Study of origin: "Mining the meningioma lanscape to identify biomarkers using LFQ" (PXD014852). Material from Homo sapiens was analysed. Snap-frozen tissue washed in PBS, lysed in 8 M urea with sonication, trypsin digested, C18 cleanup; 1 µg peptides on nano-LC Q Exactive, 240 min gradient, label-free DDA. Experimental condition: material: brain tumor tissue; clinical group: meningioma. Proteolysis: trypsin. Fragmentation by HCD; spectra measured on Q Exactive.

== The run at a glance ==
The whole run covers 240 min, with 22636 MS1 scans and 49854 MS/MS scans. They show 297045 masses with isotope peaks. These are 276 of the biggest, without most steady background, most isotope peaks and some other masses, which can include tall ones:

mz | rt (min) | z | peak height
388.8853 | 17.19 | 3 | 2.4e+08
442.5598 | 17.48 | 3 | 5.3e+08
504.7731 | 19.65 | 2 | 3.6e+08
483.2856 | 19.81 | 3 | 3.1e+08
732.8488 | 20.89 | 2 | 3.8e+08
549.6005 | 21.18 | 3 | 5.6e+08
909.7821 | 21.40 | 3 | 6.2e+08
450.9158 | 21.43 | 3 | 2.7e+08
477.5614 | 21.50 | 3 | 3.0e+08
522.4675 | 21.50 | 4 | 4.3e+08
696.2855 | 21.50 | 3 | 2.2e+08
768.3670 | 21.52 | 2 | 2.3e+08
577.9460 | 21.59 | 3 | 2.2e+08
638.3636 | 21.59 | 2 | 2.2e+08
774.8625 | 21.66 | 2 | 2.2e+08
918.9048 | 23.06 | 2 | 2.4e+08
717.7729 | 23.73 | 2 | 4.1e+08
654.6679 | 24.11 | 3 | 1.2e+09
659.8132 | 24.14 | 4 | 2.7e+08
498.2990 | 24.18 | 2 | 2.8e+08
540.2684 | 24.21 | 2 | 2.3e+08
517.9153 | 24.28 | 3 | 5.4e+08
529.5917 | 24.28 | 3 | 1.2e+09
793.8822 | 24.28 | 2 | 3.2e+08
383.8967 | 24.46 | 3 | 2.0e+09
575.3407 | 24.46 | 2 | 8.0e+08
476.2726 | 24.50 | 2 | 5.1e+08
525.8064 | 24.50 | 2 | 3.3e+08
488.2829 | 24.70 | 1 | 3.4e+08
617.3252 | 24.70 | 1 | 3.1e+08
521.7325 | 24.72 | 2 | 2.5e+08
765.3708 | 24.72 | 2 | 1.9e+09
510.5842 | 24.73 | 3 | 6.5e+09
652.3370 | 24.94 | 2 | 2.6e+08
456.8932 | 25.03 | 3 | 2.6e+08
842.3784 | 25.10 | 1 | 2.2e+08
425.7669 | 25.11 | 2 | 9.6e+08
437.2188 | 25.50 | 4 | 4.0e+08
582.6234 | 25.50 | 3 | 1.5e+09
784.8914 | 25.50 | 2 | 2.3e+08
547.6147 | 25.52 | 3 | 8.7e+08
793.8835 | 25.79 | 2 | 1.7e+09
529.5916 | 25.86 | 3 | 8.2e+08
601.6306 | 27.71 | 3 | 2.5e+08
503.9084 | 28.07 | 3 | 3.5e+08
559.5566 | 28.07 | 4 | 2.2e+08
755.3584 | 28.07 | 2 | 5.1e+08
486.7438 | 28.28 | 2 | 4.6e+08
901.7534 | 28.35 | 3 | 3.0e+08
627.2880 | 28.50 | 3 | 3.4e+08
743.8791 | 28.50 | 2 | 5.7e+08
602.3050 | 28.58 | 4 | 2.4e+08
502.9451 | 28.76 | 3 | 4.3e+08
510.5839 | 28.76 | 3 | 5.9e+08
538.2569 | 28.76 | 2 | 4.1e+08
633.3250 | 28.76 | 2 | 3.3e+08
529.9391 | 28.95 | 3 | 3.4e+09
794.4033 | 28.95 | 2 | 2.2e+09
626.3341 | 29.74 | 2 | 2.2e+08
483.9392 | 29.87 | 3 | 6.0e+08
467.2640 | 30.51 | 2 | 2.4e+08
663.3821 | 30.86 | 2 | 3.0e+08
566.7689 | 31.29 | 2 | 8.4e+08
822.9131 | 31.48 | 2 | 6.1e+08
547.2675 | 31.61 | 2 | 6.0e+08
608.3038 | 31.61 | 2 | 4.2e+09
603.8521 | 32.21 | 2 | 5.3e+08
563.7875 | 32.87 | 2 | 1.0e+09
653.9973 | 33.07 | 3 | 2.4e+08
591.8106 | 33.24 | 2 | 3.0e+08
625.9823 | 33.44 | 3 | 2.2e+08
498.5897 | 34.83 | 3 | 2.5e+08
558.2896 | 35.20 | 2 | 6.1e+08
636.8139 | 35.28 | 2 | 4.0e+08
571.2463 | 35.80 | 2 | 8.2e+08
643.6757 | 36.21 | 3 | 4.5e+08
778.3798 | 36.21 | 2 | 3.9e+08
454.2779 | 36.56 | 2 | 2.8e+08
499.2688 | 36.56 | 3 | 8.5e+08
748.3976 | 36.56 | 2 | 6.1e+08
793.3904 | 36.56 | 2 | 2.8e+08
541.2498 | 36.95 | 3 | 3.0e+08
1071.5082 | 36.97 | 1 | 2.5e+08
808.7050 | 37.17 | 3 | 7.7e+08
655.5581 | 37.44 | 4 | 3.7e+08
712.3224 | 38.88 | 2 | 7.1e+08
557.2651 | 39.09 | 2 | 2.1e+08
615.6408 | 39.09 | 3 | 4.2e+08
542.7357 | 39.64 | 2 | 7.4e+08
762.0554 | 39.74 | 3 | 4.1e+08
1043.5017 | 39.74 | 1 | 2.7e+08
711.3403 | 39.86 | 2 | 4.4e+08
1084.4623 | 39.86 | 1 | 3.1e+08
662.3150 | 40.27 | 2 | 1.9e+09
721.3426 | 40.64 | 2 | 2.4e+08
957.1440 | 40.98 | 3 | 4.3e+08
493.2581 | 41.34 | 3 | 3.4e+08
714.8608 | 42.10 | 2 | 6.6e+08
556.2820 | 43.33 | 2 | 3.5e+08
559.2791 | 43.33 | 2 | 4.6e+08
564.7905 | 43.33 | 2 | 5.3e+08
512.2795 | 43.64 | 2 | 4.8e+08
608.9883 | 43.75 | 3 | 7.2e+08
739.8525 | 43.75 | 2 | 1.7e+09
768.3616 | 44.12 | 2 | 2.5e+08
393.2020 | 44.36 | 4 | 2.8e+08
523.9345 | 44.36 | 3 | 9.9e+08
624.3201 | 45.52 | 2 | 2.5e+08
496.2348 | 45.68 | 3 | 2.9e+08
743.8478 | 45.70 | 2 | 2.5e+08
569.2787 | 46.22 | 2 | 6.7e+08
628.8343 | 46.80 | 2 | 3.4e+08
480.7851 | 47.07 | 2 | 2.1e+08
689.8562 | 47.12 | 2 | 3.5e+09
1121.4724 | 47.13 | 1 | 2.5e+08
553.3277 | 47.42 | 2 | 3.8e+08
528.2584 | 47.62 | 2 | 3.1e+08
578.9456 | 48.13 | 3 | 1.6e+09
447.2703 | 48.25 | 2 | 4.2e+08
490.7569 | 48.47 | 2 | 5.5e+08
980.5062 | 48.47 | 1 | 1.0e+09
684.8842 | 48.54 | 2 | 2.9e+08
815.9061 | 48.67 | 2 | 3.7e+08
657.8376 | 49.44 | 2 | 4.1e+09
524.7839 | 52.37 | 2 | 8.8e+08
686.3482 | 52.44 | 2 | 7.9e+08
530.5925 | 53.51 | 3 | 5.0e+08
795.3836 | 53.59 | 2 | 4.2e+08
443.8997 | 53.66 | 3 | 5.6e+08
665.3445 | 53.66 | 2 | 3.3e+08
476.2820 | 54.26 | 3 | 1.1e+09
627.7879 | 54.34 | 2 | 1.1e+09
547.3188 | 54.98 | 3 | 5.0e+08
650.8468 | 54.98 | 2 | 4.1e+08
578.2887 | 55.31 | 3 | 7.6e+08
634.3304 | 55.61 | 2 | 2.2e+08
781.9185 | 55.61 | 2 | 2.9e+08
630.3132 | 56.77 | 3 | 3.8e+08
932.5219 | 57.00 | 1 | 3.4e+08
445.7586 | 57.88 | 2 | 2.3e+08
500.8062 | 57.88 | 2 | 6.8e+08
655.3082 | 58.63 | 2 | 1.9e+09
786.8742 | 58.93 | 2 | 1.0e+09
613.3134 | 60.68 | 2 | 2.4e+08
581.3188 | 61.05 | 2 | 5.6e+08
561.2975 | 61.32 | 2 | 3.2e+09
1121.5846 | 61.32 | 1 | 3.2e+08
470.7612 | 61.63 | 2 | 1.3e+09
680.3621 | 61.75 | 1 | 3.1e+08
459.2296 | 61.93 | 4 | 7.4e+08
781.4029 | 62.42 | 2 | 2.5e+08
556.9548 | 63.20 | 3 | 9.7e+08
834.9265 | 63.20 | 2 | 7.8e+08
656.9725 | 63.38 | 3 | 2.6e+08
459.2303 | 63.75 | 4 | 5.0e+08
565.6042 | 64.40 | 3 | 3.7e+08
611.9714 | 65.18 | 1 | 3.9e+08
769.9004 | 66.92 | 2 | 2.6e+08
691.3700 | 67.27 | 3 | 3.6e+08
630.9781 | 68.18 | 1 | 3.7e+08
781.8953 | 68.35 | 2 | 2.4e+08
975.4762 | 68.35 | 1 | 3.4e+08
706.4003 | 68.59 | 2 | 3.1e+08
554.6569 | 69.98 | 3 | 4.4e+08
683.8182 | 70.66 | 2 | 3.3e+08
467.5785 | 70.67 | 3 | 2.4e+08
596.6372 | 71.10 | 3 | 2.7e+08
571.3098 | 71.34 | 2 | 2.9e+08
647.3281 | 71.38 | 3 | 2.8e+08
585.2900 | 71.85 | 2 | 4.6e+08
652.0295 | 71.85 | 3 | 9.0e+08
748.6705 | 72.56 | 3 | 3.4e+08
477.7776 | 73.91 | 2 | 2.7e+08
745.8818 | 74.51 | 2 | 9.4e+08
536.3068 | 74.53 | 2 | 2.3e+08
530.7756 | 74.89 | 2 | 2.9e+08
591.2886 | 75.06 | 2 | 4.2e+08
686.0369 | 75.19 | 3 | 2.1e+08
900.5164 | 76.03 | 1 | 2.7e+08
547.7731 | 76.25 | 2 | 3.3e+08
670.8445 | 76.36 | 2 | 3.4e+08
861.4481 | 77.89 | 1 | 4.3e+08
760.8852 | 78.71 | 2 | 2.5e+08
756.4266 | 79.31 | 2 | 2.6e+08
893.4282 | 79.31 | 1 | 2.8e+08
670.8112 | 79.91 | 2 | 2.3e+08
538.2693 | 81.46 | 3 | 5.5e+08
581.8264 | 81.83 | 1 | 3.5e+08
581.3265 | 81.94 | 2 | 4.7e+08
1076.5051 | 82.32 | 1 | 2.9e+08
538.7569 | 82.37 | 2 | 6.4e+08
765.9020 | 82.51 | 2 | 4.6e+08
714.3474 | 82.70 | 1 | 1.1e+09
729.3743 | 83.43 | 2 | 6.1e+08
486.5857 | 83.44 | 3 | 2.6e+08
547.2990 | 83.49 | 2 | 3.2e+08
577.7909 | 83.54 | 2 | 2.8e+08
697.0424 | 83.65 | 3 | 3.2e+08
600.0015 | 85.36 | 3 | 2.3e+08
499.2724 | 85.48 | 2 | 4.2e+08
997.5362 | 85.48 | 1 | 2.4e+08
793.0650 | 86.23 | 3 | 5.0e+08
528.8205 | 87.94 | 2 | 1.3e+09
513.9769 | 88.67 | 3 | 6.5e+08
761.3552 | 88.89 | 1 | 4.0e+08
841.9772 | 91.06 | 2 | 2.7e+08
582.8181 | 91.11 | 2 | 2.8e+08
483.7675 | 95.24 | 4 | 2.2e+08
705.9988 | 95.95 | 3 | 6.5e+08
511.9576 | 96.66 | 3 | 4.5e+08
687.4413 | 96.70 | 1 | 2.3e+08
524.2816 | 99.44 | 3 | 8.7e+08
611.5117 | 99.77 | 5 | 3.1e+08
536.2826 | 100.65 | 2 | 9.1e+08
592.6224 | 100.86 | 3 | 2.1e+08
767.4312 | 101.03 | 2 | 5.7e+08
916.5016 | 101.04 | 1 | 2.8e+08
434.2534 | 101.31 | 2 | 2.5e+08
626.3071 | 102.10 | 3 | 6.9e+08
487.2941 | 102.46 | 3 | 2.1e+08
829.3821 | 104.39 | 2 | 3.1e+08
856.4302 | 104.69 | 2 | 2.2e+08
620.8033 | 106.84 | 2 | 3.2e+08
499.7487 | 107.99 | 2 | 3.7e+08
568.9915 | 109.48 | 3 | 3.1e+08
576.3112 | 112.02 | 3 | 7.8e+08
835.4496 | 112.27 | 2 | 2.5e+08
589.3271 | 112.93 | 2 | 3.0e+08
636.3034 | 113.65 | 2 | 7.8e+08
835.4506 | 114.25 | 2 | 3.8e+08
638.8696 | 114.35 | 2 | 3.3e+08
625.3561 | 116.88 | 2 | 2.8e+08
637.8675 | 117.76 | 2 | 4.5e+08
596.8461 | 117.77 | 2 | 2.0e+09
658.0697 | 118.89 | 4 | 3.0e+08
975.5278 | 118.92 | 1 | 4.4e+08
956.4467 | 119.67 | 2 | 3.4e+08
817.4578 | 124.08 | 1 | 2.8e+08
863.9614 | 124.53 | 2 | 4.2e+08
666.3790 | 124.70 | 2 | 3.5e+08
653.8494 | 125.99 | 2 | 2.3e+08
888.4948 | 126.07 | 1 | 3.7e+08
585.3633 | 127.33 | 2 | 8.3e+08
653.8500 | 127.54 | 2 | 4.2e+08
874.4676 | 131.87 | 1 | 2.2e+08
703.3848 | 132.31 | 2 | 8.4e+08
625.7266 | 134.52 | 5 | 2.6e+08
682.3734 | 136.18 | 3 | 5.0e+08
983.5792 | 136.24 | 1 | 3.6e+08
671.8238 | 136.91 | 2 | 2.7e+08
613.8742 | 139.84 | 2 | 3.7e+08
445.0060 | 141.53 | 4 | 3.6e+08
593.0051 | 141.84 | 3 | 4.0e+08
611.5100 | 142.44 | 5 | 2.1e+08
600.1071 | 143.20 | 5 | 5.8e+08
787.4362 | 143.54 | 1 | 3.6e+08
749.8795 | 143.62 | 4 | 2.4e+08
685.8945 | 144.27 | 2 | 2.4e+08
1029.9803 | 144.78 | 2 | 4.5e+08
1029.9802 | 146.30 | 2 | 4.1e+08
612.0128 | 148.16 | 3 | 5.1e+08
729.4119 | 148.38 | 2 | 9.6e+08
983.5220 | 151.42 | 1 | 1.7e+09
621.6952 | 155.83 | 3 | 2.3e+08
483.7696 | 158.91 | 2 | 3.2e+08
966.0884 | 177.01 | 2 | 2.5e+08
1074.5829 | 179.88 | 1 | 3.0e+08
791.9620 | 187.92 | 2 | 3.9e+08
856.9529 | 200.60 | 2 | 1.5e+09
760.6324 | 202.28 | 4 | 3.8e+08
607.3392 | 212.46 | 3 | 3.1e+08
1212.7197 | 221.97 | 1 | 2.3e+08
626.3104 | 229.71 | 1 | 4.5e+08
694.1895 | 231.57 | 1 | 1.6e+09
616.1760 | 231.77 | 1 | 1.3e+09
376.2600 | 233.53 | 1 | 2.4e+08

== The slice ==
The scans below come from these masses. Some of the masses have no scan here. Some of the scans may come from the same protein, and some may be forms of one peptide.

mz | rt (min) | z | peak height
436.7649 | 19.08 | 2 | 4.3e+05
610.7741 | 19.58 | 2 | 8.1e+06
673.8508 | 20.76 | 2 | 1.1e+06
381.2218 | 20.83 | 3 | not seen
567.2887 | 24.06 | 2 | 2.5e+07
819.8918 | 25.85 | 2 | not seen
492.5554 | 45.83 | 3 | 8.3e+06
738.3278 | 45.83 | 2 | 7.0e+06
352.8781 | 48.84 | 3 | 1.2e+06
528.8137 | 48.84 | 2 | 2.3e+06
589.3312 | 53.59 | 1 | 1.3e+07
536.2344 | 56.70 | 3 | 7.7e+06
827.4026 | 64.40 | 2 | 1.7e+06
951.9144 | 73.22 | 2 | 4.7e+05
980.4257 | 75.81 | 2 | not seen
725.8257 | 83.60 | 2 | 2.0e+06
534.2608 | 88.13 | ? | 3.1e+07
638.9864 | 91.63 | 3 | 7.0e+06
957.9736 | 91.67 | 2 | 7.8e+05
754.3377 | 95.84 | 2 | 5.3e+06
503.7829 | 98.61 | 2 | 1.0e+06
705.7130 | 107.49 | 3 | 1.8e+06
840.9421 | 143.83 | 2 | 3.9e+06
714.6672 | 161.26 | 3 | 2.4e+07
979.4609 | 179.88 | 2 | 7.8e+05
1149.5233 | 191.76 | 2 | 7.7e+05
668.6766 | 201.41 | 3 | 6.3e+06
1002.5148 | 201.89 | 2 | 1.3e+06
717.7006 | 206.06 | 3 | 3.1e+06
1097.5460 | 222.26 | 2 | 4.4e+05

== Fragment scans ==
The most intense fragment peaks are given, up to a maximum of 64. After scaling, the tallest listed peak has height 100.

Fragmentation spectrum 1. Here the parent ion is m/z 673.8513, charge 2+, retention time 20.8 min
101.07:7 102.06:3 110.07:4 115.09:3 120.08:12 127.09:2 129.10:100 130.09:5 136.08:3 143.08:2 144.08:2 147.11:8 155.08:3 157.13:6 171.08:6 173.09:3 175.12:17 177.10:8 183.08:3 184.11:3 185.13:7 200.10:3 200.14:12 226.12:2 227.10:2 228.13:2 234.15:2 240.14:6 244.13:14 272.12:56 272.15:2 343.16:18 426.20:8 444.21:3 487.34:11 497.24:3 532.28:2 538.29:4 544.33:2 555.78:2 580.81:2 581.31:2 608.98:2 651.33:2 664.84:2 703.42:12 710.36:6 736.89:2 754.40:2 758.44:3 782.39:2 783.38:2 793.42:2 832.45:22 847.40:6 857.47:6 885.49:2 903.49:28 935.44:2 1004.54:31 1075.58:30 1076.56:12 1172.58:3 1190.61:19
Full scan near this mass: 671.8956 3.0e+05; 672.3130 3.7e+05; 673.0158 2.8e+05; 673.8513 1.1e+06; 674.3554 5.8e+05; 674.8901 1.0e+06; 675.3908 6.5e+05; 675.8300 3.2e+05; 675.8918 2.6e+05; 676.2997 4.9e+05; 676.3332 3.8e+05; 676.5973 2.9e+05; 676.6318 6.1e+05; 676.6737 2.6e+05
Interpretation: [Carbamidomethyl]-VDATAETDLAKR
ID confidence: 85%
Source protein: Protein disulfide-isomerase A4 (PDIA4, P13667)
Peak labels: 102.06 (Imm-E), 129.10 (a1), 155.08 (int AT-H2O), 157.13 (int LA-CO), 173.09 (int AT), 175.12 (y1), 185.13 (int LA), 200.14 (int AK), 244.13 (a2), 272.12 (b2), 343.16 (b3), 426.20 (b4-H2O), 444.21 (b4), 487.34 (y4), 497.24 (b5-H2O), 538.29 (y10++), 664.84 (precursor-H2O++), 703.42 (y6), 832.45 (y7), 903.49 (y8), 1004.54 (y9), 1075.58 (y10), 1172.58 (b11), 1190.61 (y11)

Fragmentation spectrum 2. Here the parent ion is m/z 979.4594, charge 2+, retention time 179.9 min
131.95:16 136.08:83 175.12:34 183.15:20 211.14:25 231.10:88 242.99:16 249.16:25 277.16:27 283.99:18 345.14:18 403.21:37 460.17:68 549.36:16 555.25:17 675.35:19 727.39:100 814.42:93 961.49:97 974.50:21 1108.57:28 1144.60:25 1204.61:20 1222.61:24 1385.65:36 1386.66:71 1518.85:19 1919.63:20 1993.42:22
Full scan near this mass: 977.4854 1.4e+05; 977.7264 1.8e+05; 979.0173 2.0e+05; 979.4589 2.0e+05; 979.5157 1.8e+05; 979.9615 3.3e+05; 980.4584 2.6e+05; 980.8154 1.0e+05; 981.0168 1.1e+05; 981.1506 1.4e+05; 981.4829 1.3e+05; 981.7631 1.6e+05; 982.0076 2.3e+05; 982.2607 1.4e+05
Interpretation: TENDIYNFFSPLNPMR
ID confidence: 99%
Source protein: Heterogeneous nuclear ribonucleoprotein H2 (HNRNPH2, P55795)
Peak labels: 136.08 (Imm-Y), 175.12 (y1), 183.15 (int PL-CO), 211.14 (int PL), 231.10 (b2), 249.16 (int IY-CO), 277.16 (int IY), 345.14 (b3), 403.21 (y3), 460.17 (b4), 555.25 (b5-H2O), 727.39 (y6), 814.42 (y7), 961.49 (y8), 1108.57 (y9), 1204.61 (y10-H2O), 1222.61 (y10), 1385.65 (y11)

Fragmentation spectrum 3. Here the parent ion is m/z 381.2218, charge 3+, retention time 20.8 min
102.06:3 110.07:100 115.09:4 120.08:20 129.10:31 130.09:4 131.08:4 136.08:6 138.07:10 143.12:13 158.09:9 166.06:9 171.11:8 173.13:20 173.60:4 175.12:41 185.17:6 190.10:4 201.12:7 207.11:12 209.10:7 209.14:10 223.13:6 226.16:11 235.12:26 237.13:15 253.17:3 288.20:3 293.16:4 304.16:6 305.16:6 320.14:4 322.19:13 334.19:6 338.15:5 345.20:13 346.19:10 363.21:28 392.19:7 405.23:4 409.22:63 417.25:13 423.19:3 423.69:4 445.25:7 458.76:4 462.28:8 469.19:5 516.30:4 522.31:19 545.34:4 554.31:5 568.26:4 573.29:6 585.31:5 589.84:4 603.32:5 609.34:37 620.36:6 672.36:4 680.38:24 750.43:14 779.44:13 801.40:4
Interpretation: KPHVASLSFR
ID confidence: 99%
Source protein: Anion exchange protein 2 (SLC4A2, P04920) (or a close relative)
Peak labels: 110.07 (Imm-H), 120.08 (Imm-F), 143.12 (int VA-CO), 158.09 (y1-NH3), 171.11 (int VA), 173.13 (int SL-CO), 173.60 (b3-NH3++), 175.12 (y1), 201.12 (int SL), 209.14 (int HV-CO), 223.13 (b4-NH3++), 226.16 (b2), 235.12 (int PH), 237.13 (int HV), 305.16 (y2-NH3), 322.19 (y2), 334.19 (int PHV), 345.20 (b3-H2O), 346.19 (b3-NH3), 363.21 (b3), 392.19 (y3-NH3), 405.23 (int PHVA), 409.22 (y3), 445.25 (b4-NH3), 458.76 (y8++), 462.28 (b4), 522.31 (y4), 603.32 (b6-NH3), 609.34 (y5), 620.36 (b6), 680.38 (y6), 779.44 (y7)

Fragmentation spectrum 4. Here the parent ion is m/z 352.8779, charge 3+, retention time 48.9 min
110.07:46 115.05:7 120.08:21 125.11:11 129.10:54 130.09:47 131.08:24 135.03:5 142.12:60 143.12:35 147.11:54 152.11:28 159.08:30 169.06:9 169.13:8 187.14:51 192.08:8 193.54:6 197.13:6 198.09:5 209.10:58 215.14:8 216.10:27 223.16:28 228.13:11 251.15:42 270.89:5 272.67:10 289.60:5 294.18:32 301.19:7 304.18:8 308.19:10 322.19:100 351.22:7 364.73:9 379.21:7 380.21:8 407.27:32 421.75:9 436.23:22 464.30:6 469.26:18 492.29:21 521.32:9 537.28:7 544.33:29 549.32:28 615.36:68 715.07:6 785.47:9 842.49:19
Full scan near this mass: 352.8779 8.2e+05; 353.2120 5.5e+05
Interpretation: LTGGIAHLFK
ID confidence: 99%
Source protein: Dihydrolipoyl dehydrogenase, mitochondrial (DLD, P09622)
Peak labels: 110.07 (Imm-H), 120.08 (Imm-F), 129.10 (y1-H2O), 130.09 (y1-NH3), 147.11 (y1), 187.14 (a2), 197.13 (b2-H2O), 198.09 (int TGG-H2O), 215.14 (b2), 216.10 (int TGG), 228.13 (int GGI), 272.67 (y4++), 294.18 (y2), 308.19 (y5++), 322.19 (int IAH), 364.73 (y6++), 379.21 (int GIAH), 407.27 (y3), 421.75 (y8++), 469.26 (int AHLF), 544.33 (y4), 615.36 (y5), 785.47 (y7), 842.49 (y8)

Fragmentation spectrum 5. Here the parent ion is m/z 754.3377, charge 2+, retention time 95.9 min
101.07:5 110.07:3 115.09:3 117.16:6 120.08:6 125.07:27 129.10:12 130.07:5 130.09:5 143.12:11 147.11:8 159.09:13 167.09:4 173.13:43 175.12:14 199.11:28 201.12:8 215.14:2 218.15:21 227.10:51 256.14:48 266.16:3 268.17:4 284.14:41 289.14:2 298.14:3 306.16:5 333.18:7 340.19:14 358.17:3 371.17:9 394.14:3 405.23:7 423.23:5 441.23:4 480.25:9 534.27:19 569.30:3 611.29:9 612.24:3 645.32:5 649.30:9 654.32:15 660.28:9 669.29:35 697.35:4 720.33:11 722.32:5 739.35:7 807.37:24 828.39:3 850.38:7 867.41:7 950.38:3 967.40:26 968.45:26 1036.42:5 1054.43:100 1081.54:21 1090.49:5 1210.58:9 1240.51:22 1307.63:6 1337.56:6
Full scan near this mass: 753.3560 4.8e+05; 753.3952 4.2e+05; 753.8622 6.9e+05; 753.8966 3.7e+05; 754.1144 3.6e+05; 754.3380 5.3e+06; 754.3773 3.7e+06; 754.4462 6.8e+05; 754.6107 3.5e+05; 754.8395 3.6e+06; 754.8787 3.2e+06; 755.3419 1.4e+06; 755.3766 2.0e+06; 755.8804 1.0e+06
Interpretation: GLPWSC[Carbamidomethyl]SADEVMR
ID confidence: 99%
Source protein: Heterogeneous nuclear ribonucleoprotein H2 (HNRNPH2, P55795)
Peak labels: 143.12 (a2), 159.09 (Imm-W), 175.12 (y1), 268.17 (b3), 289.14 (y2-NH3), 306.16 (y2), 371.17 (int PWS), 405.23 (y3), 534.27 (y4), 612.24 (y10-NH3++), 649.30 (y5), 660.28 (y11-H2O++), 669.29 (y11++), 720.33 (y6), 807.37 (y7), 950.38 (y8-NH3), 967.40 (y8), 1036.42 (y9-H2O), 1054.43 (y9), 1240.51 (y10), 1337.56 (y11)

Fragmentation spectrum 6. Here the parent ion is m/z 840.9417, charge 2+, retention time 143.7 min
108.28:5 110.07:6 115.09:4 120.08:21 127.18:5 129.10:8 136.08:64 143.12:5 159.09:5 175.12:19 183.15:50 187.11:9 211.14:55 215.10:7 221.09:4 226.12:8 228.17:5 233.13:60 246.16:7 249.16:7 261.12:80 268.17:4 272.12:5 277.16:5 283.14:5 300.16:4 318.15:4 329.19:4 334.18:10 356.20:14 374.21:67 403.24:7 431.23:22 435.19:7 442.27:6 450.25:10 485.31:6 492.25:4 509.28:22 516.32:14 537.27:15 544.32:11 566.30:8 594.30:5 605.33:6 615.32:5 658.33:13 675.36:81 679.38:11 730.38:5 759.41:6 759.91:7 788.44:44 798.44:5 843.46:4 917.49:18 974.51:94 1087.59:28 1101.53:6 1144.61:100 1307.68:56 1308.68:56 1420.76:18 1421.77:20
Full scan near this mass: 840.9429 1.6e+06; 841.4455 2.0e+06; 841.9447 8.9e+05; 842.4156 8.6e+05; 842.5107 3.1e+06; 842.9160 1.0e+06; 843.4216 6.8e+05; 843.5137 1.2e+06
Interpretation: YPLYGLGELPQGFAR
ID confidence: 99%
Source protein: Rab GDP dissociation inhibitor beta (GDI2, P50395) (or a close relative)
Peak labels: 120.08 (Imm-F), 136.08 (Imm-Y), 175.12 (y1), 183.15 (int PL-CO), 211.14 (int PL), 221.09 (int YG), 226.12 (int PQ), 233.13 (a2), 246.16 (y2), 249.16 (int LY-CO), 261.12 (b2), 277.16 (int LY), 283.14 (int PQG), 300.16 (int LGE), 334.18 (int LYG), 356.20 (b3-H2O), 374.21 (b3), 431.23 (int PLYG), 450.25 (y4), 509.28 (a4), 537.27 (b4), 544.32 (int PLYGL), 566.30 (a5), 594.30 (b5), 658.33 (y6-NH3), 675.36 (y6), 759.41 (y14++), 759.91 (y14++ 13C), 788.44 (y7), 917.49 (y8), 974.51 (y9), 1087.59 (y10), 1144.61 (y11), 1307.68 (y12), 1308.68 (y12 13C), 1420.76 (y13), 1421.77 (y13 13C)

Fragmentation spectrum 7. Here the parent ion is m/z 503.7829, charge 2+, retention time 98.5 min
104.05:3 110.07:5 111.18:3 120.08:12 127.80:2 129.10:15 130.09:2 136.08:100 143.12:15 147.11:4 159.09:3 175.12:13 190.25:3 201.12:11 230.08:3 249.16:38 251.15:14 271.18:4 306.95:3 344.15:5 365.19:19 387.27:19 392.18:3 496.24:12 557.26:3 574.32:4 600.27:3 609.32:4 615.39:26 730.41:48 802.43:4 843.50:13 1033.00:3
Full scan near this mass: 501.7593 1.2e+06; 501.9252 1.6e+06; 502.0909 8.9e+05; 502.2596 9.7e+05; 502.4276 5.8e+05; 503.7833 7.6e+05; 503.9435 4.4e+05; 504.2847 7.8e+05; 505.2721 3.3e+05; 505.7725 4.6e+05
Interpretation: YLDLDVIR
ID confidence: 99%
Source protein: Multimerin-2 (MMRN2, Q9H8L6)
Peak labels: 136.08 (Imm-Y), 175.12 (y1), 249.16 (a2), 271.18 (y2-NH3), 344.15 (int DLD), 387.27 (y3), 392.18 (b3), 615.39 (y5), 730.41 (y6), 843.50 (y7)

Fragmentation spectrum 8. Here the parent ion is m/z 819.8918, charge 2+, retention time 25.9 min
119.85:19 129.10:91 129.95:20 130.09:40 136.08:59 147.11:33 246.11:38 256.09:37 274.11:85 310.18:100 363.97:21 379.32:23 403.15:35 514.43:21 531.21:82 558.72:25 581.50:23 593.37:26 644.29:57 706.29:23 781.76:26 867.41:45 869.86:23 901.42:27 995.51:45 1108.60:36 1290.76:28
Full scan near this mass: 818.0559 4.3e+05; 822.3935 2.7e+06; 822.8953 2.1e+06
Interpretation: [Carbamidomethyl]-SEEQLKEEGIEYK
ID confidence: 40%
Source protein: Dihydrolipoyl dehydrogenase, mitochondrial (DLD, P09622), if the peptide is right
Peak labels: 129.10 (y1-H2O), 130.09 (y1-NH3), 136.08 (Imm-Y), 147.11 (y1), 246.11 (a2), 256.09 (b2-H2O), 274.11 (b2), 310.18 (y2), 403.15 (b3), 531.21 (b4), 644.29 (b5), 867.41 (y7), 901.42 (b7), 995.51 (y8), 1108.60 (y9)

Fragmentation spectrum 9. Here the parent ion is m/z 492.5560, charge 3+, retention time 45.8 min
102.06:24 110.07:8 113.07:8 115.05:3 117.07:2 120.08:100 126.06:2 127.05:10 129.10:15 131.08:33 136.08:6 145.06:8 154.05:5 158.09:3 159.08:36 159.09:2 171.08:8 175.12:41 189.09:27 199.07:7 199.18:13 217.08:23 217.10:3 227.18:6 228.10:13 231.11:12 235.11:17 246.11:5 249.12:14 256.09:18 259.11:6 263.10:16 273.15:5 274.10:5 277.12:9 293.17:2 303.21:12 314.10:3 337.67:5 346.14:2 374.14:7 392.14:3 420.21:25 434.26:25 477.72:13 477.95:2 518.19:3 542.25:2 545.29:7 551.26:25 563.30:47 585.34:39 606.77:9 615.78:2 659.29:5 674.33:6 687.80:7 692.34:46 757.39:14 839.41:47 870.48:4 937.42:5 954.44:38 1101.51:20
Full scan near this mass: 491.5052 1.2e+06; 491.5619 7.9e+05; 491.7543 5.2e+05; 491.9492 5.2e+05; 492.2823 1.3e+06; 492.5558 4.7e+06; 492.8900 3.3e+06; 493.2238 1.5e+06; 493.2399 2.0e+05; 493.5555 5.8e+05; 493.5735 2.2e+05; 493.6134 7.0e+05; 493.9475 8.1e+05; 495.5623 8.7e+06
Interpretation: TGSEFDFEEMKR
ID confidence: 99%
Source protein: Rab GDP dissociation inhibitor beta (GDI2, P50395)
Peak labels: 102.06 (Imm-E), 117.07 (int GS-CO), 120.08 (Imm-F), 127.05 (int GS-H2O), 131.08 (a2), 145.06 (int GS), 158.09 (y1-NH3), 159.08 (b2), 175.12 (y1), 189.09 (int SE-CO), 199.07 (int SE-H2O), 217.08 (int SE), 228.10 (b3-H2O), 235.11 (int FD-CO), 246.11 (b3), 249.12 (int EF-CO), 256.09 (int GSE-H2O), 259.11 (int EF-H2O), 263.10 (int FD), 273.15 (y4-H2O++), 274.10 (int GSE), 277.12 (int EF), 303.21 (y2), 337.67 (y5-H2O++), 374.14 (int EFD-H2O), 392.14 (int EFD), 420.21 (y6++), 434.26 (y3), 477.72 (y7++), 542.25 (y8-H2O++), 545.29 (y4-H2O), 551.26 (y8++), 563.30 (y4), 606.77 (y9-H2O++), 615.78 (y9++), 659.29 (y10++), 674.33 (y5-H2O), 687.80 (y11++), 692.34 (y5), 839.41 (y6), 954.44 (y7), 1101.51 (y8)

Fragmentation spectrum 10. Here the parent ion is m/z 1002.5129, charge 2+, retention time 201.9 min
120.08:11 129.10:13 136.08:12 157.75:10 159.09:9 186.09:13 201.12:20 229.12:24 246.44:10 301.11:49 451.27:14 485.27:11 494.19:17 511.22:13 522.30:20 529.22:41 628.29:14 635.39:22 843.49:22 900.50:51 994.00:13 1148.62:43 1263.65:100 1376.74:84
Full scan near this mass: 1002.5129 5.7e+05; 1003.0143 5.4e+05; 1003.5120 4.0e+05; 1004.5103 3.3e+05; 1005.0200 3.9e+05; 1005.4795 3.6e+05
Interpretation: DLGQDVIDFTGHALALYR
ID confidence: 99%
Source protein: Rab GDP dissociation inhibitor beta (GDI2, P50395) (or a close relative)
Peak labels: 120.08 (Imm-F), 136.08 (Imm-Y), 186.09 (int GQ), 201.12 (a2), 229.12 (b2), 301.11 (int GQD), 451.27 (y3), 511.22 (b5-H2O), 522.30 (y4), 529.22 (b5), 628.29 (b6), 635.39 (y5), 843.49 (y7), 900.50 (y8), 994.00 (precursor-NH3++), 1148.62 (y10), 1263.65 (y11), 1376.74 (y12)

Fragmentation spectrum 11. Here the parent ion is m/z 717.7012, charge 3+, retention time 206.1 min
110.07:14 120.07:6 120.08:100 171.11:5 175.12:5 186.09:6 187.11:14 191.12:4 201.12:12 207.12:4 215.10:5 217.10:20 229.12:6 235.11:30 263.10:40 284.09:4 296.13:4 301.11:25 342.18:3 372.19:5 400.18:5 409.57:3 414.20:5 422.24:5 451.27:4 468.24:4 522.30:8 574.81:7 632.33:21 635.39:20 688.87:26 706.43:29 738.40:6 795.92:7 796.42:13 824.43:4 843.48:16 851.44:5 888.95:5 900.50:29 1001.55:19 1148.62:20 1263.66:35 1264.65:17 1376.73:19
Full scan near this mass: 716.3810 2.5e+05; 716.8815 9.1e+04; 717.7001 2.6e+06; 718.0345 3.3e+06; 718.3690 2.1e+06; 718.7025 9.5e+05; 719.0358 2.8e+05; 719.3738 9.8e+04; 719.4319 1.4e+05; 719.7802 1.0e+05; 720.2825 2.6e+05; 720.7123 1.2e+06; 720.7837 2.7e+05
Relative to scan 10, the neutral mass is about 147.07 Da heavier. The peaks in common include that scan's y3, y4, y5, y7, y8, y10 and y12.
Interpretation: FDLGQDVIDFTGHALALYR
ID confidence: 99%
Source protein: Rab GDP dissociation inhibitor beta (GDI2, P50395) (or a close relative)
Peak labels: 110.07 (Imm-H), 120.08 (Imm-F), 171.11 (int LG), 175.12 (y1), 186.09 (int GQ), 187.11 (int DV-CO), 201.12 (int DL-CO), 215.10 (int DV), 229.12 (int DL), 235.11 (a2), 263.10 (b2), 296.13 (int TGH), 301.11 (int GQD), 400.18 (int GQDV), 414.20 (int DLGQ), 422.24 (y7++), 451.27 (y3), 522.30 (y4), 574.81 (y10++), 632.33 (y11++), 635.39 (y5), 688.87 (y12++), 706.43 (y6), 738.40 (y13++), 795.92 (y14++), 796.42 (y14++ 13C), 843.48 (y7), 851.44 (y15-NH3++), 900.50 (y8), 1001.55 (y9), 1148.62 (y10), 1376.73 (y12)

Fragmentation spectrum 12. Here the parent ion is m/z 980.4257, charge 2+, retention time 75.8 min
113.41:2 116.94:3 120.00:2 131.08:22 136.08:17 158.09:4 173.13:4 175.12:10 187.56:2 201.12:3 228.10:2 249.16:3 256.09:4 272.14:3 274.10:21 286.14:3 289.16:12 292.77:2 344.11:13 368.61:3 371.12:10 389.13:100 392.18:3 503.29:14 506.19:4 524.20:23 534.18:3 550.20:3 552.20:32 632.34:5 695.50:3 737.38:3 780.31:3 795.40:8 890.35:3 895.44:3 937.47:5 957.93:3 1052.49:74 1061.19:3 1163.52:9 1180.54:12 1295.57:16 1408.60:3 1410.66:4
Interpretation: [Carbamidomethyl]-TDDYLDQPC[Carbamidomethyl]YETINR
ID confidence: 70%
Source protein: Rab GDP dissociation inhibitor beta (GDI2, P50395), if the peptide is right
Peak labels: 131.08 (a1), 136.08 (Imm-Y), 158.09 (y1-NH3), 175.12 (y1), 256.09 (b2-H2O), 272.14 (y2-NH3), 274.10 (b2), 289.16 (y2), 371.12 (b3-H2O), 389.13 (b3), 392.18 (int DYL), 503.29 (y4), 524.20 (a4), 534.18 (b4-H2O), 550.20 (int PC[Carbamidomethyl]YE), 552.20 (b4), 632.34 (y5), 780.31 (b6), 795.40 (y6), 890.35 (b7-H2O), 1052.49 (y8), 1163.52 (y9-NH3), 1180.54 (y9), 1295.57 (y10)

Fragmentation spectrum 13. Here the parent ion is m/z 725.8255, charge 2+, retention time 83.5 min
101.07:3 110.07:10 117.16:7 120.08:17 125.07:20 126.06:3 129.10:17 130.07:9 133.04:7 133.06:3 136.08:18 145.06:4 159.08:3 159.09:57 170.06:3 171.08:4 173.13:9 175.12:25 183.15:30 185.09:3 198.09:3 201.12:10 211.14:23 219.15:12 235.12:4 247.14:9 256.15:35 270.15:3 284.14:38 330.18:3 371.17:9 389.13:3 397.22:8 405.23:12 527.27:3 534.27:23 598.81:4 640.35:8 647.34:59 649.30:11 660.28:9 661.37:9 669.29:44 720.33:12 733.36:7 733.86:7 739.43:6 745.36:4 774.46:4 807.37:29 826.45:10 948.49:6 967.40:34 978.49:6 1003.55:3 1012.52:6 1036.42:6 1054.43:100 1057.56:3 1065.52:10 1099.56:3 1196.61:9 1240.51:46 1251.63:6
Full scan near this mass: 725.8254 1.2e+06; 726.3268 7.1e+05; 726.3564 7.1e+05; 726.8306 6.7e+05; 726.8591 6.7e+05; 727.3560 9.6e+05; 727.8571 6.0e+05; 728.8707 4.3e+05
Compared with scan 5, this peptide measures about 57.02 Da lighter. The peaks in common include that scan's y4, y5, y6, y7, y8, y9, y10 and y11++. Moved by the same mass: scan 5's b3 to 211.14 (b2 here).
Interpretation: LPWSC[Carbamidomethyl]SADEVMR
ID confidence: 99%
Source protein: Heterogeneous nuclear ribonucleoprotein H2 (HNRNPH2, P55795)
Peak labels: 133.04 (Imm-C(cam)), 159.09 (Imm-W), 175.12 (y1), 183.15 (a2), 211.14 (b2), 256.15 (int PW-CO), 284.14 (int PW), 371.17 (int PWS), 397.22 (b3), 405.23 (y3), 534.27 (y4), 649.30 (y5), 660.28 (y11-H2O++), 669.29 (y11++), 720.33 (y6), 807.37 (y7), 967.40 (y8), 1036.42 (y9-H2O), 1054.43 (y9), 1240.51 (y10)

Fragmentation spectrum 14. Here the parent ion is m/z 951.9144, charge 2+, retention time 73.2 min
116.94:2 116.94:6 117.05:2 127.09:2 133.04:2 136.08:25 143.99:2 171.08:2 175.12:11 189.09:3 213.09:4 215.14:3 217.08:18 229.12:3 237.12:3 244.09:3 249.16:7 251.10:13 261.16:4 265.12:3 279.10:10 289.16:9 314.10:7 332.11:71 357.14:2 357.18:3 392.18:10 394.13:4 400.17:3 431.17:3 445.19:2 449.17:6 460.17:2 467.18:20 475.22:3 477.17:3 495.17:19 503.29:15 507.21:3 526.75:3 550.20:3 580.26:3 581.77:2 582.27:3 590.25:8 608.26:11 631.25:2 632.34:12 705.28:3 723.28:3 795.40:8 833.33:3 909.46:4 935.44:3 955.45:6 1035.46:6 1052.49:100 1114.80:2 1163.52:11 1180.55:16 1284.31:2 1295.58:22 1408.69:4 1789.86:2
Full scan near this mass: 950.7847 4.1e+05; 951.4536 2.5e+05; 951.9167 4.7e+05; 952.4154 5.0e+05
Interpretation: TDDYLDQPC[Carbamidomethyl]YETINR
ID confidence: 99%
Source protein: Rab GDP dissociation inhibitor beta (GDI2, P50395)
Peak labels: 133.04 (Imm-C(cam)), 136.08 (Imm-Y), 175.12 (y1), 189.09 (a2), 215.14 (int TI), 217.08 (b2), 229.12 (int LD), 244.09 (int DQ), 251.10 (int DY-CO), 279.10 (int DY), 289.16 (y2), 314.10 (b3-H2O), 332.11 (b3), 357.18 (int LDQ), 392.18 (int DYL), 394.13 (int DDY), 467.18 (a4), 477.17 (b4-H2O), 495.17 (b4), 503.29 (y4), 507.21 (int DDYL), 526.75 (y8++), 550.20 (int PC[Carbamidomethyl]YE), 580.26 (a5), 581.77 (y9-H2O++), 590.25 (b5-H2O), 608.26 (b5), 632.34 (y5), 705.28 (b6-H2O), 723.28 (b6), 795.40 (y6), 833.33 (b7-H2O), 1035.46 (y8-NH3), 1052.49 (y8), 1163.52 (y9-NH3), 1180.55 (y9), 1295.58 (y10)

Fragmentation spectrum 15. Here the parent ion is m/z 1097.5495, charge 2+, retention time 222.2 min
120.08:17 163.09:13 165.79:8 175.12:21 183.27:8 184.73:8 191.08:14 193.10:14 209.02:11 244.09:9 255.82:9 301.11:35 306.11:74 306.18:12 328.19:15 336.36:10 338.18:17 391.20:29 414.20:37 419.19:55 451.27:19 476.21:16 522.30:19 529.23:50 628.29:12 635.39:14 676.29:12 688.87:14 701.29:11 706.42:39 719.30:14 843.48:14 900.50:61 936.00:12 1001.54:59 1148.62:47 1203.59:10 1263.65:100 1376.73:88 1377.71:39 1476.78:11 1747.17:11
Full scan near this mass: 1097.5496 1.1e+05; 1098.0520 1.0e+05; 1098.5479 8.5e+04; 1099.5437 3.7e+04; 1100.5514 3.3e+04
Against scan 11, the neutral mass is about 43.00 Da heavier. Shared peaks include scan 11's y5, y6, y7, y8, y9, y10, y12 and y12++. Shifted by that mass: that scan's b2 to 306.11.
Interpretation: [Carbamyl]-FDLGQDVIDFTGHALALYR
ID confidence: 90%
Source protein: Rab GDP dissociation inhibitor beta (GDI2, P50395) (or a close relative)
Peak labels: 120.08 (Imm-F), 163.09 (a1), 175.12 (y1), 191.08 (b1), 244.09 (int QD), 301.11 (int GQD), 306.11 (b2), 328.19 (int DVI), 338.18 (y2), 391.20 (a3), 414.20 (int DLGQ), 419.19 (b3), 451.27 (y3), 476.21 (b4), 522.30 (y4), 635.39 (y5), 688.87 (y12++), 701.29 (b6-H2O), 706.42 (y6), 719.30 (b6), 843.48 (y7), 900.50 (y8), 936.00 (y17-H2O++), 1001.54 (y9), 1148.62 (y10), 1263.65 (y11), 1376.73 (y12)

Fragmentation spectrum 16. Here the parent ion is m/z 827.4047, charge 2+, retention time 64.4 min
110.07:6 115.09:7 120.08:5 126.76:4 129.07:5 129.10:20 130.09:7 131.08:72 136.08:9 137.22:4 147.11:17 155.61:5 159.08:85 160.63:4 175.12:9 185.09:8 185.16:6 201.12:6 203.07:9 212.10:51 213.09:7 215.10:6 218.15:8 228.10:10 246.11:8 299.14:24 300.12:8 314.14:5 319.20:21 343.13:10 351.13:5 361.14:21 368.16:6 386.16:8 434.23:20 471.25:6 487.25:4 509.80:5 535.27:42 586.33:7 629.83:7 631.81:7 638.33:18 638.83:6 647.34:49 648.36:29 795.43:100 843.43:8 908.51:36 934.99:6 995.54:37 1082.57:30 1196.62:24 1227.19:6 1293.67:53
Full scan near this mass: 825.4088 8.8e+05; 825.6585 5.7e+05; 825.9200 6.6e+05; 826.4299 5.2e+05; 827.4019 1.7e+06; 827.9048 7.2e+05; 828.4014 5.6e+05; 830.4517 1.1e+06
Interpretation: SASDPNSSIFLTDTAK
ID confidence: 99%
Source protein: Tryptophan--tRNA ligase, cytoplasmic (WARS1, P23381)
Peak labels: 120.08 (Imm-F), 129.10 (y1-H2O), 130.09 (y1-NH3), 131.08 (a2), 147.11 (y1), 159.08 (b2), 185.09 (int DP-CO), 201.12 (y2-NH3), 203.07 (int SD), 212.10 (int PN), 213.09 (int DP), 218.15 (y2), 228.10 (b3-H2O), 246.11 (b3), 299.14 (int PNS), 300.12 (int SDP), 319.20 (y3), 343.13 (b4-H2O), 361.14 (b4), 386.16 (int PNSS), 434.23 (y4), 535.27 (y5), 638.33 (y12-H2O++), 638.83 (y12-NH3++), 647.34 (y12++), 648.36 (y6), 795.43 (y7), 908.51 (y8), 995.54 (y9), 1082.57 (y10), 1196.62 (y11), 1293.67 (y12)

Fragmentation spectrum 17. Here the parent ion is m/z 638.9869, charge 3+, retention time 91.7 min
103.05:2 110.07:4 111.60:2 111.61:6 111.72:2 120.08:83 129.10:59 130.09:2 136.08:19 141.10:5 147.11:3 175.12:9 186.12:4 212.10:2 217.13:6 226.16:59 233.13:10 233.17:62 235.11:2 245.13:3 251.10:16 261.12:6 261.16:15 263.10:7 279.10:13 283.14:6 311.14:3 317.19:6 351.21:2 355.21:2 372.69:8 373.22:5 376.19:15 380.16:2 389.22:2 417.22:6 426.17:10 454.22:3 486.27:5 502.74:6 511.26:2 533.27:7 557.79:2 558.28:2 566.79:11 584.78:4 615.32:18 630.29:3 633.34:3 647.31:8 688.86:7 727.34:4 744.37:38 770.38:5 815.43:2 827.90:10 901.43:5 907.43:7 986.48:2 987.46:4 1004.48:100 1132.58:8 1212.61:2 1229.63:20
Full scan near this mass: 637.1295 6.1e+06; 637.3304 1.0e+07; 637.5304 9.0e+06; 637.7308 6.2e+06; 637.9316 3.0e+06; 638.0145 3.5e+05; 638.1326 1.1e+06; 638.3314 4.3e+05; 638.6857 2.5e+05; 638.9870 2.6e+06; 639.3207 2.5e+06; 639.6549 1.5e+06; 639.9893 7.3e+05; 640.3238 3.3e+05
Interpretation: LFDYFPKPYPNSEAAR
ID confidence: 99%
Source protein: Cytochrome c1, heme protein, mitochondrial (CYC1, P08574)
Peak labels: 120.08 (Imm-F), 136.08 (Imm-Y), 175.12 (y1), 212.10 (int PN), 217.13 (int FP-CO), 226.16 (int PK), 233.13 (int PY-CO), 233.17 (a2), 235.11 (int FD-CO), 245.13 (int FP), 251.10 (int DY-CO), 261.12 (int PY), 261.16 (b2), 263.10 (int FD), 279.10 (int DY), 283.14 (int YF-CO), 311.14 (int YF), 317.19 (y3), 372.69 (y7++), 373.22 (int FPK), 376.19 (b3), 389.22 (int KPY), 426.17 (int FDY), 454.22 (y8++), 486.27 (int PKPY), 502.74 (y9++), 533.27 (y5), 557.79 (y10-H2O++), 558.28 (y10-NH3++), 566.79 (y10++), 615.32 (y11++), 647.31 (y6), 688.86 (y12++), 727.34 (y7-NH3), 744.37 (y7), 770.38 (y13++), 827.90 (y14++), 901.43 (y15++), 907.43 (y8), 986.48 (y9-H2O), 987.46 (y9-NH3), 1004.48 (y9), 1132.58 (y10), 1212.61 (y11-NH3), 1229.63 (y11)

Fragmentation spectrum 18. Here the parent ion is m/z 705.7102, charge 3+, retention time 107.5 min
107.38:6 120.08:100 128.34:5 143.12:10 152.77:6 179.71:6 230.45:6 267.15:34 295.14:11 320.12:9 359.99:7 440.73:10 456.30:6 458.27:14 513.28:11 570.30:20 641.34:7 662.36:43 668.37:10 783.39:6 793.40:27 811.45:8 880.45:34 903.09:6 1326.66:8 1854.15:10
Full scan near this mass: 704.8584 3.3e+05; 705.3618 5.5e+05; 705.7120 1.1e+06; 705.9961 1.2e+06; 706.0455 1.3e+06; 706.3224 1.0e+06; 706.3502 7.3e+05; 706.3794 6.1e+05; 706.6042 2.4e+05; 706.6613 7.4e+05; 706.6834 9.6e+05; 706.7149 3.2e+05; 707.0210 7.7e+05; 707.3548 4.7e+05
Interpretation: TRELHKDIEILSQTFER
ID confidence: 55%
Source protein: Dynein regulatory complex subunit 2 (CCDC65, Q8IXS2), if the peptide is right
Peak labels: 120.08 (Imm-F), 440.73 (b7++), 880.45 (b7)

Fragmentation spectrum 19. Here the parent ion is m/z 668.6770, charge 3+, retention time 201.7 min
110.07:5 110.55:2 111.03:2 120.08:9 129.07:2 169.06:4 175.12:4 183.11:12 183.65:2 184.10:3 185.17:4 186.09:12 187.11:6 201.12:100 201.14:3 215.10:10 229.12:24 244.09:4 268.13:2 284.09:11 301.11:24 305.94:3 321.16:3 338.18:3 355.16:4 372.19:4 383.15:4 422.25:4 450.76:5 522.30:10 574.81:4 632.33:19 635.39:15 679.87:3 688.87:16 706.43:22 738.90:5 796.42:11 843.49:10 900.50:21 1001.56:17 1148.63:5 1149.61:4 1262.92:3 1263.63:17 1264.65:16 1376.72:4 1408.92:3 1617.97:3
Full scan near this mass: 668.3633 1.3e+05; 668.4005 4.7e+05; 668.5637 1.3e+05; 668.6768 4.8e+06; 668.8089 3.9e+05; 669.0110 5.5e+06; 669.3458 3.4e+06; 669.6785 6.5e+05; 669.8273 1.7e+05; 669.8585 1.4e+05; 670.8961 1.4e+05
The same neutral mass as scan 10, in a different charge state and at about the same time. The peaks in common include scan 10's b2, y4, y5, y7, y8, y10 and y12.
Interpretation: DLGQDVIDFTGHALALYR
ID confidence: 99%
Source protein: Rab GDP dissociation inhibitor beta (GDI2, P50395) (or a close relative)
Peak labels: 110.07 (Imm-H), 120.08 (Imm-F), 175.12 (y1), 186.09 (int GQ), 187.11 (int DV-CO), 201.12 (a2), 215.10 (int DV), 229.12 (b2), 244.09 (int QD), 268.13 (b3-H2O), 301.11 (int GQD), 321.16 (y2-NH3), 338.18 (y2), 422.25 (y7++), 450.76 (y8++), 522.30 (y4), 574.81 (y10++), 632.33 (y11++), 635.39 (y5), 679.87 (y12-H2O++), 688.87 (y12++), 706.43 (y6), 843.49 (y7), 900.50 (y8), 1001.56 (y9), 1148.63 (y10), 1376.72 (y12)

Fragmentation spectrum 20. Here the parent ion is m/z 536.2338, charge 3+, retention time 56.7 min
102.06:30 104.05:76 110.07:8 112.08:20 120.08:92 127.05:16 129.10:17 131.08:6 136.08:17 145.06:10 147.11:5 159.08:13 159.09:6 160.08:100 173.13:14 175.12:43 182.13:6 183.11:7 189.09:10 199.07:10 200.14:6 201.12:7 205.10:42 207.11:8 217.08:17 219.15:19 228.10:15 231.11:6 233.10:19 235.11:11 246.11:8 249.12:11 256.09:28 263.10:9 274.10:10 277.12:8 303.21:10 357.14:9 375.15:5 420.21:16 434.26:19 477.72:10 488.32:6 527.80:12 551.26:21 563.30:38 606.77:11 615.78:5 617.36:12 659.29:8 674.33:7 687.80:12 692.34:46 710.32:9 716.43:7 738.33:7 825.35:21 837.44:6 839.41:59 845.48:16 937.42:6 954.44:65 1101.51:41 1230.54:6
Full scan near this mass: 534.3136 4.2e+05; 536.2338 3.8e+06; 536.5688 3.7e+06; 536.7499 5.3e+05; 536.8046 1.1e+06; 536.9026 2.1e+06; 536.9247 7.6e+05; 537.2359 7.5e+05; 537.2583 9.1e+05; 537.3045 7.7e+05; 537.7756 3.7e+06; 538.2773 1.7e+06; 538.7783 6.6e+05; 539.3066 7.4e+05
Relative to scan 9, this peptide measures about 131.03 Da heavier. Shared peaks include that scan's y6++, y7, y7++, y8, y8++, y9++, y10++ and y11++.
Interpretation: MTGSEFDFEEMKR
ID confidence: 99%
Source protein: Rab GDP dissociation inhibitor beta (GDI2, P50395)
Peak labels: 102.06 (Imm-E), 104.05 (Imm-M), 120.08 (Imm-F), 127.05 (int GS-H2O), 131.08 (int TG-CO), 145.06 (int GS), 159.08 (int TG), 175.12 (y1), 189.09 (int SE-CO), 199.07 (int SE-H2O), 205.10 (a2), 217.08 (int SE), 228.10 (int TGS-H2O), 233.10 (b2), 235.11 (int FD-CO), 246.11 (int TGS), 249.12 (int EF-CO), 256.09 (int GSE-H2O), 263.10 (int FD), 274.10 (int GSE), 277.12 (int EF), 303.21 (y2), 375.15 (int TGSE), 420.21 (y6++), 434.26 (y3), 477.72 (y7++), 551.26 (y8++), 563.30 (y4), 606.77 (y9-H2O++), 615.78 (y9++), 659.29 (y10++), 674.33 (y5-H2O), 687.80 (y11++), 692.34 (y5), 738.33 (y12++), 839.41 (y6), 937.42 (y7-NH3), 954.44 (y7), 1101.51 (y8), 1230.54 (y9)

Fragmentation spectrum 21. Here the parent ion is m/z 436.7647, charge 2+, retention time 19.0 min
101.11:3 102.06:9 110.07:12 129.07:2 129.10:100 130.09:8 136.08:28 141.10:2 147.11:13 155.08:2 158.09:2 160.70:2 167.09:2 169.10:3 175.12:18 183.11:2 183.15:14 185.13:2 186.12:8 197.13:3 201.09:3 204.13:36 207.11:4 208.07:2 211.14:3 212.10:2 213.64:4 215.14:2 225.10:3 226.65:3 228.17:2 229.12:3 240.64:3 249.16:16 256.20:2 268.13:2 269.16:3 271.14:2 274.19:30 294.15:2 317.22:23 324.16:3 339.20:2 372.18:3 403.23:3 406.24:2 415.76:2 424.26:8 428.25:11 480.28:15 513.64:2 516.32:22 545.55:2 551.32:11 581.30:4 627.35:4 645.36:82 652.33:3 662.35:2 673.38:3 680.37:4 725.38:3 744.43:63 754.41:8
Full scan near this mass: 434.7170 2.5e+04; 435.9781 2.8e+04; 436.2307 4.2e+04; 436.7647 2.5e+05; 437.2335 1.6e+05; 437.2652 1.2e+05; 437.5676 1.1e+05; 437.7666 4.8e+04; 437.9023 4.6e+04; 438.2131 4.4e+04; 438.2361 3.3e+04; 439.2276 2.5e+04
Interpretation: KVELEVR
ID confidence: 99%
Source protein: Integrin beta-3 (ITGB3, P05106)
Peak labels: 101.11 (a1), 102.06 (Imm-E), 158.09 (y1-NH3), 175.12 (y1), 211.14 (b2-NH3), 226.65 (b4-H2O++), 228.17 (b2), 274.19 (y2), 339.20 (b3-H2O), 372.18 (int ELE), 403.23 (y3), 428.25 (precursor-NH3++), 516.32 (y4), 627.35 (y5-H2O), 645.36 (y5), 744.43 (y6)

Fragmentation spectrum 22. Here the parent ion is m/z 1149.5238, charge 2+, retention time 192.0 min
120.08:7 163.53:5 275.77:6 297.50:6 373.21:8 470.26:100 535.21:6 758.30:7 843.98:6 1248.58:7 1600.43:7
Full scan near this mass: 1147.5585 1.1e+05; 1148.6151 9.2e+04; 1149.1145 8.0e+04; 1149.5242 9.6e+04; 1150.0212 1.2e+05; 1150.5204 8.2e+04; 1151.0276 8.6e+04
Interpretation: HGGEDYVFSLLTGYC[Carbamidomethyl]EPPTGV
ID confidence: 60%
Source protein: Cytochrome c1, heme protein, mitochondrial (CYC1, P08574), if the peptide is right
Peak labels: 120.08 (Imm-F), 373.21 (y4), 470.26 (y5), 758.30 (b7)

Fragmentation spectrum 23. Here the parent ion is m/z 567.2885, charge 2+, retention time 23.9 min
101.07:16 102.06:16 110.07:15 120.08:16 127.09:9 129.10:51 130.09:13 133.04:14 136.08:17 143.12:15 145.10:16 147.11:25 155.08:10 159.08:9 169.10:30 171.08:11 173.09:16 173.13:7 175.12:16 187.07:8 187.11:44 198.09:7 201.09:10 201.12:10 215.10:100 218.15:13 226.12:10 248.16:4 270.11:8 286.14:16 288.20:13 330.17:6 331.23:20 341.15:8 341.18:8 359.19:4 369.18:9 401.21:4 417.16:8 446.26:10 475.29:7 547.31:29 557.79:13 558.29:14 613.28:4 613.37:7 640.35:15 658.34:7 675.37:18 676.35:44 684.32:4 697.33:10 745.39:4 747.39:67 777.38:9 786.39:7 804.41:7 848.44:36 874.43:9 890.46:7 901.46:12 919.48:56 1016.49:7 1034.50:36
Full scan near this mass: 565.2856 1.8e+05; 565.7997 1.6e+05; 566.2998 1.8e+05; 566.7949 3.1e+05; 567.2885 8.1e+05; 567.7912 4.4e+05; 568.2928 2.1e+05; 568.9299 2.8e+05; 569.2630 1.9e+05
Interpretation: VDATAETDLAK
ID confidence: 99%
Source protein: Protein disulfide-isomerase A4 (PDIA4, P13667)
Peak labels: 102.06 (Imm-E), 129.10 (y1-H2O), 130.09 (y1-NH3), 145.10 (int AT-CO), 147.11 (y1), 155.08 (int AT-H2O), 159.08 (int DA-CO), 173.09 (int AT), 187.07 (int DA), 187.11 (a2), 201.09 (int AE), 201.12 (y2-NH3), 215.10 (b2), 218.15 (y2), 286.14 (b3), 330.17 (y6-NH3++), 331.23 (y3), 369.18 (b4-H2O), 401.21 (int TDLA), 417.16 (int AETD), 446.26 (y4), 547.31 (y5), 658.34 (y6-H2O), 676.35 (y6), 747.39 (y7), 848.44 (y8), 901.46 (y9-H2O), 919.48 (y9), 1016.49 (y10-H2O), 1034.50 (y10)

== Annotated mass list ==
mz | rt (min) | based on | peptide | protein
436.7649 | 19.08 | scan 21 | KVELEVR | ITGB3
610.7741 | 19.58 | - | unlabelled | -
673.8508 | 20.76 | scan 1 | [Carbamidomethyl]-VDATAETDLAKR | PDIA4
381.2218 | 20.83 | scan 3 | KPHVASLSFR | SLC4A2 (or a close relative)
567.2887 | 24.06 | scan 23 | VDATAETDLAK | PDIA4
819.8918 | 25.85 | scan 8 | [Carbamidomethyl]-SEEQLKEEGIEYK (only a guess) | DLD, if the peptide is right
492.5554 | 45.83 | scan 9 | TGSEFDFEEMKR | GDI2
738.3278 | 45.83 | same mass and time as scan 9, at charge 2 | TGSEFDFEEMKR | GDI2
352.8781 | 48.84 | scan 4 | LTGGIAHLFK | DLD
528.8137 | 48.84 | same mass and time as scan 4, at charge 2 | LTGGIAHLFK | DLD
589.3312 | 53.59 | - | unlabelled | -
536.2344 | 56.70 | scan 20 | MTGSEFDFEEMKR | GDI2
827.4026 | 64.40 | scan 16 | SASDPNSSIFLTDTAK | WARS1
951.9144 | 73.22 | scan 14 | TDDYLDQPC[Carbamidomethyl]YETINR | GDI2
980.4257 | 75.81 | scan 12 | [Carbamidomethyl]-TDDYLDQPC[Carbamidomethyl]YETINR (uncertain) | GDI2, if the peptide is right
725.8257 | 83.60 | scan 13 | LPWSC[Carbamidomethyl]SADEVMR | HNRNPH2
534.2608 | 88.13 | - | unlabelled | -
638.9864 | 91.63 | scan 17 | LFDYFPKPYPNSEAAR | CYC1
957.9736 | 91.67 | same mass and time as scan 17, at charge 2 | LFDYFPKPYPNSEAAR | CYC1
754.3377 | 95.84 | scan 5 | GLPWSC[Carbamidomethyl]SADEVMR | HNRNPH2
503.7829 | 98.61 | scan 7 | YLDLDVIR | MMRN2
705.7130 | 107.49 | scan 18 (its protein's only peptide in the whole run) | TRELHKDIEILSQTFER (uncertain) | CCDC65, if the peptide is right (rests on one peptide)
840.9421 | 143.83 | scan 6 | YPLYGLGELPQGFAR | GDI2 (or a close relative)
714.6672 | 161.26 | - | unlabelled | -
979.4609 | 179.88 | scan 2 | TENDIYNFFSPLNPMR | HNRNPH2
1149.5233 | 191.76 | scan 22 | HGGEDYVFSLLTGYC[Carbamidomethyl]EPPTGV (uncertain) | CYC1, if the peptide is right
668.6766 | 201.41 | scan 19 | DLGQDVIDFTGHALALYR | GDI2 (or a close relative)
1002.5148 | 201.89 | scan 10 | DLGQDVIDFTGHALALYR | GDI2 (or a close relative)
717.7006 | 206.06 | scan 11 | FDLGQDVIDFTGHALALYR | GDI2 (or a close relative)
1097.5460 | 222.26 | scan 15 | [Carbamyl]-FDLGQDVIDFTGHALALYR | GDI2 (or a close relative)

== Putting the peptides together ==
- Scans 1 and 23: 2 peptides of Protein disulfide-isomerase A4 (PDIA4, P13667). These scans cover residues 235-246 of its 645 residues.
- Scans 2, 5 and 13: 3 peptides of Heterogeneous nuclear ribonucleoprotein H2 (HNRNPH2, P55795). These scans cover residues 17-29 and 301-316 of its 449 residues.
- Scans 6, 9, 10, 11, 14, 15, 19 and 20: 6 peptides of Rab GDP dissociation inhibitor beta (GDI2, P50395). These scans cover residues 175-208, 226-240 and 424-436 of its 445 residues. 3 of the peptides could also come from a close relative. Scan 12 may belong here too.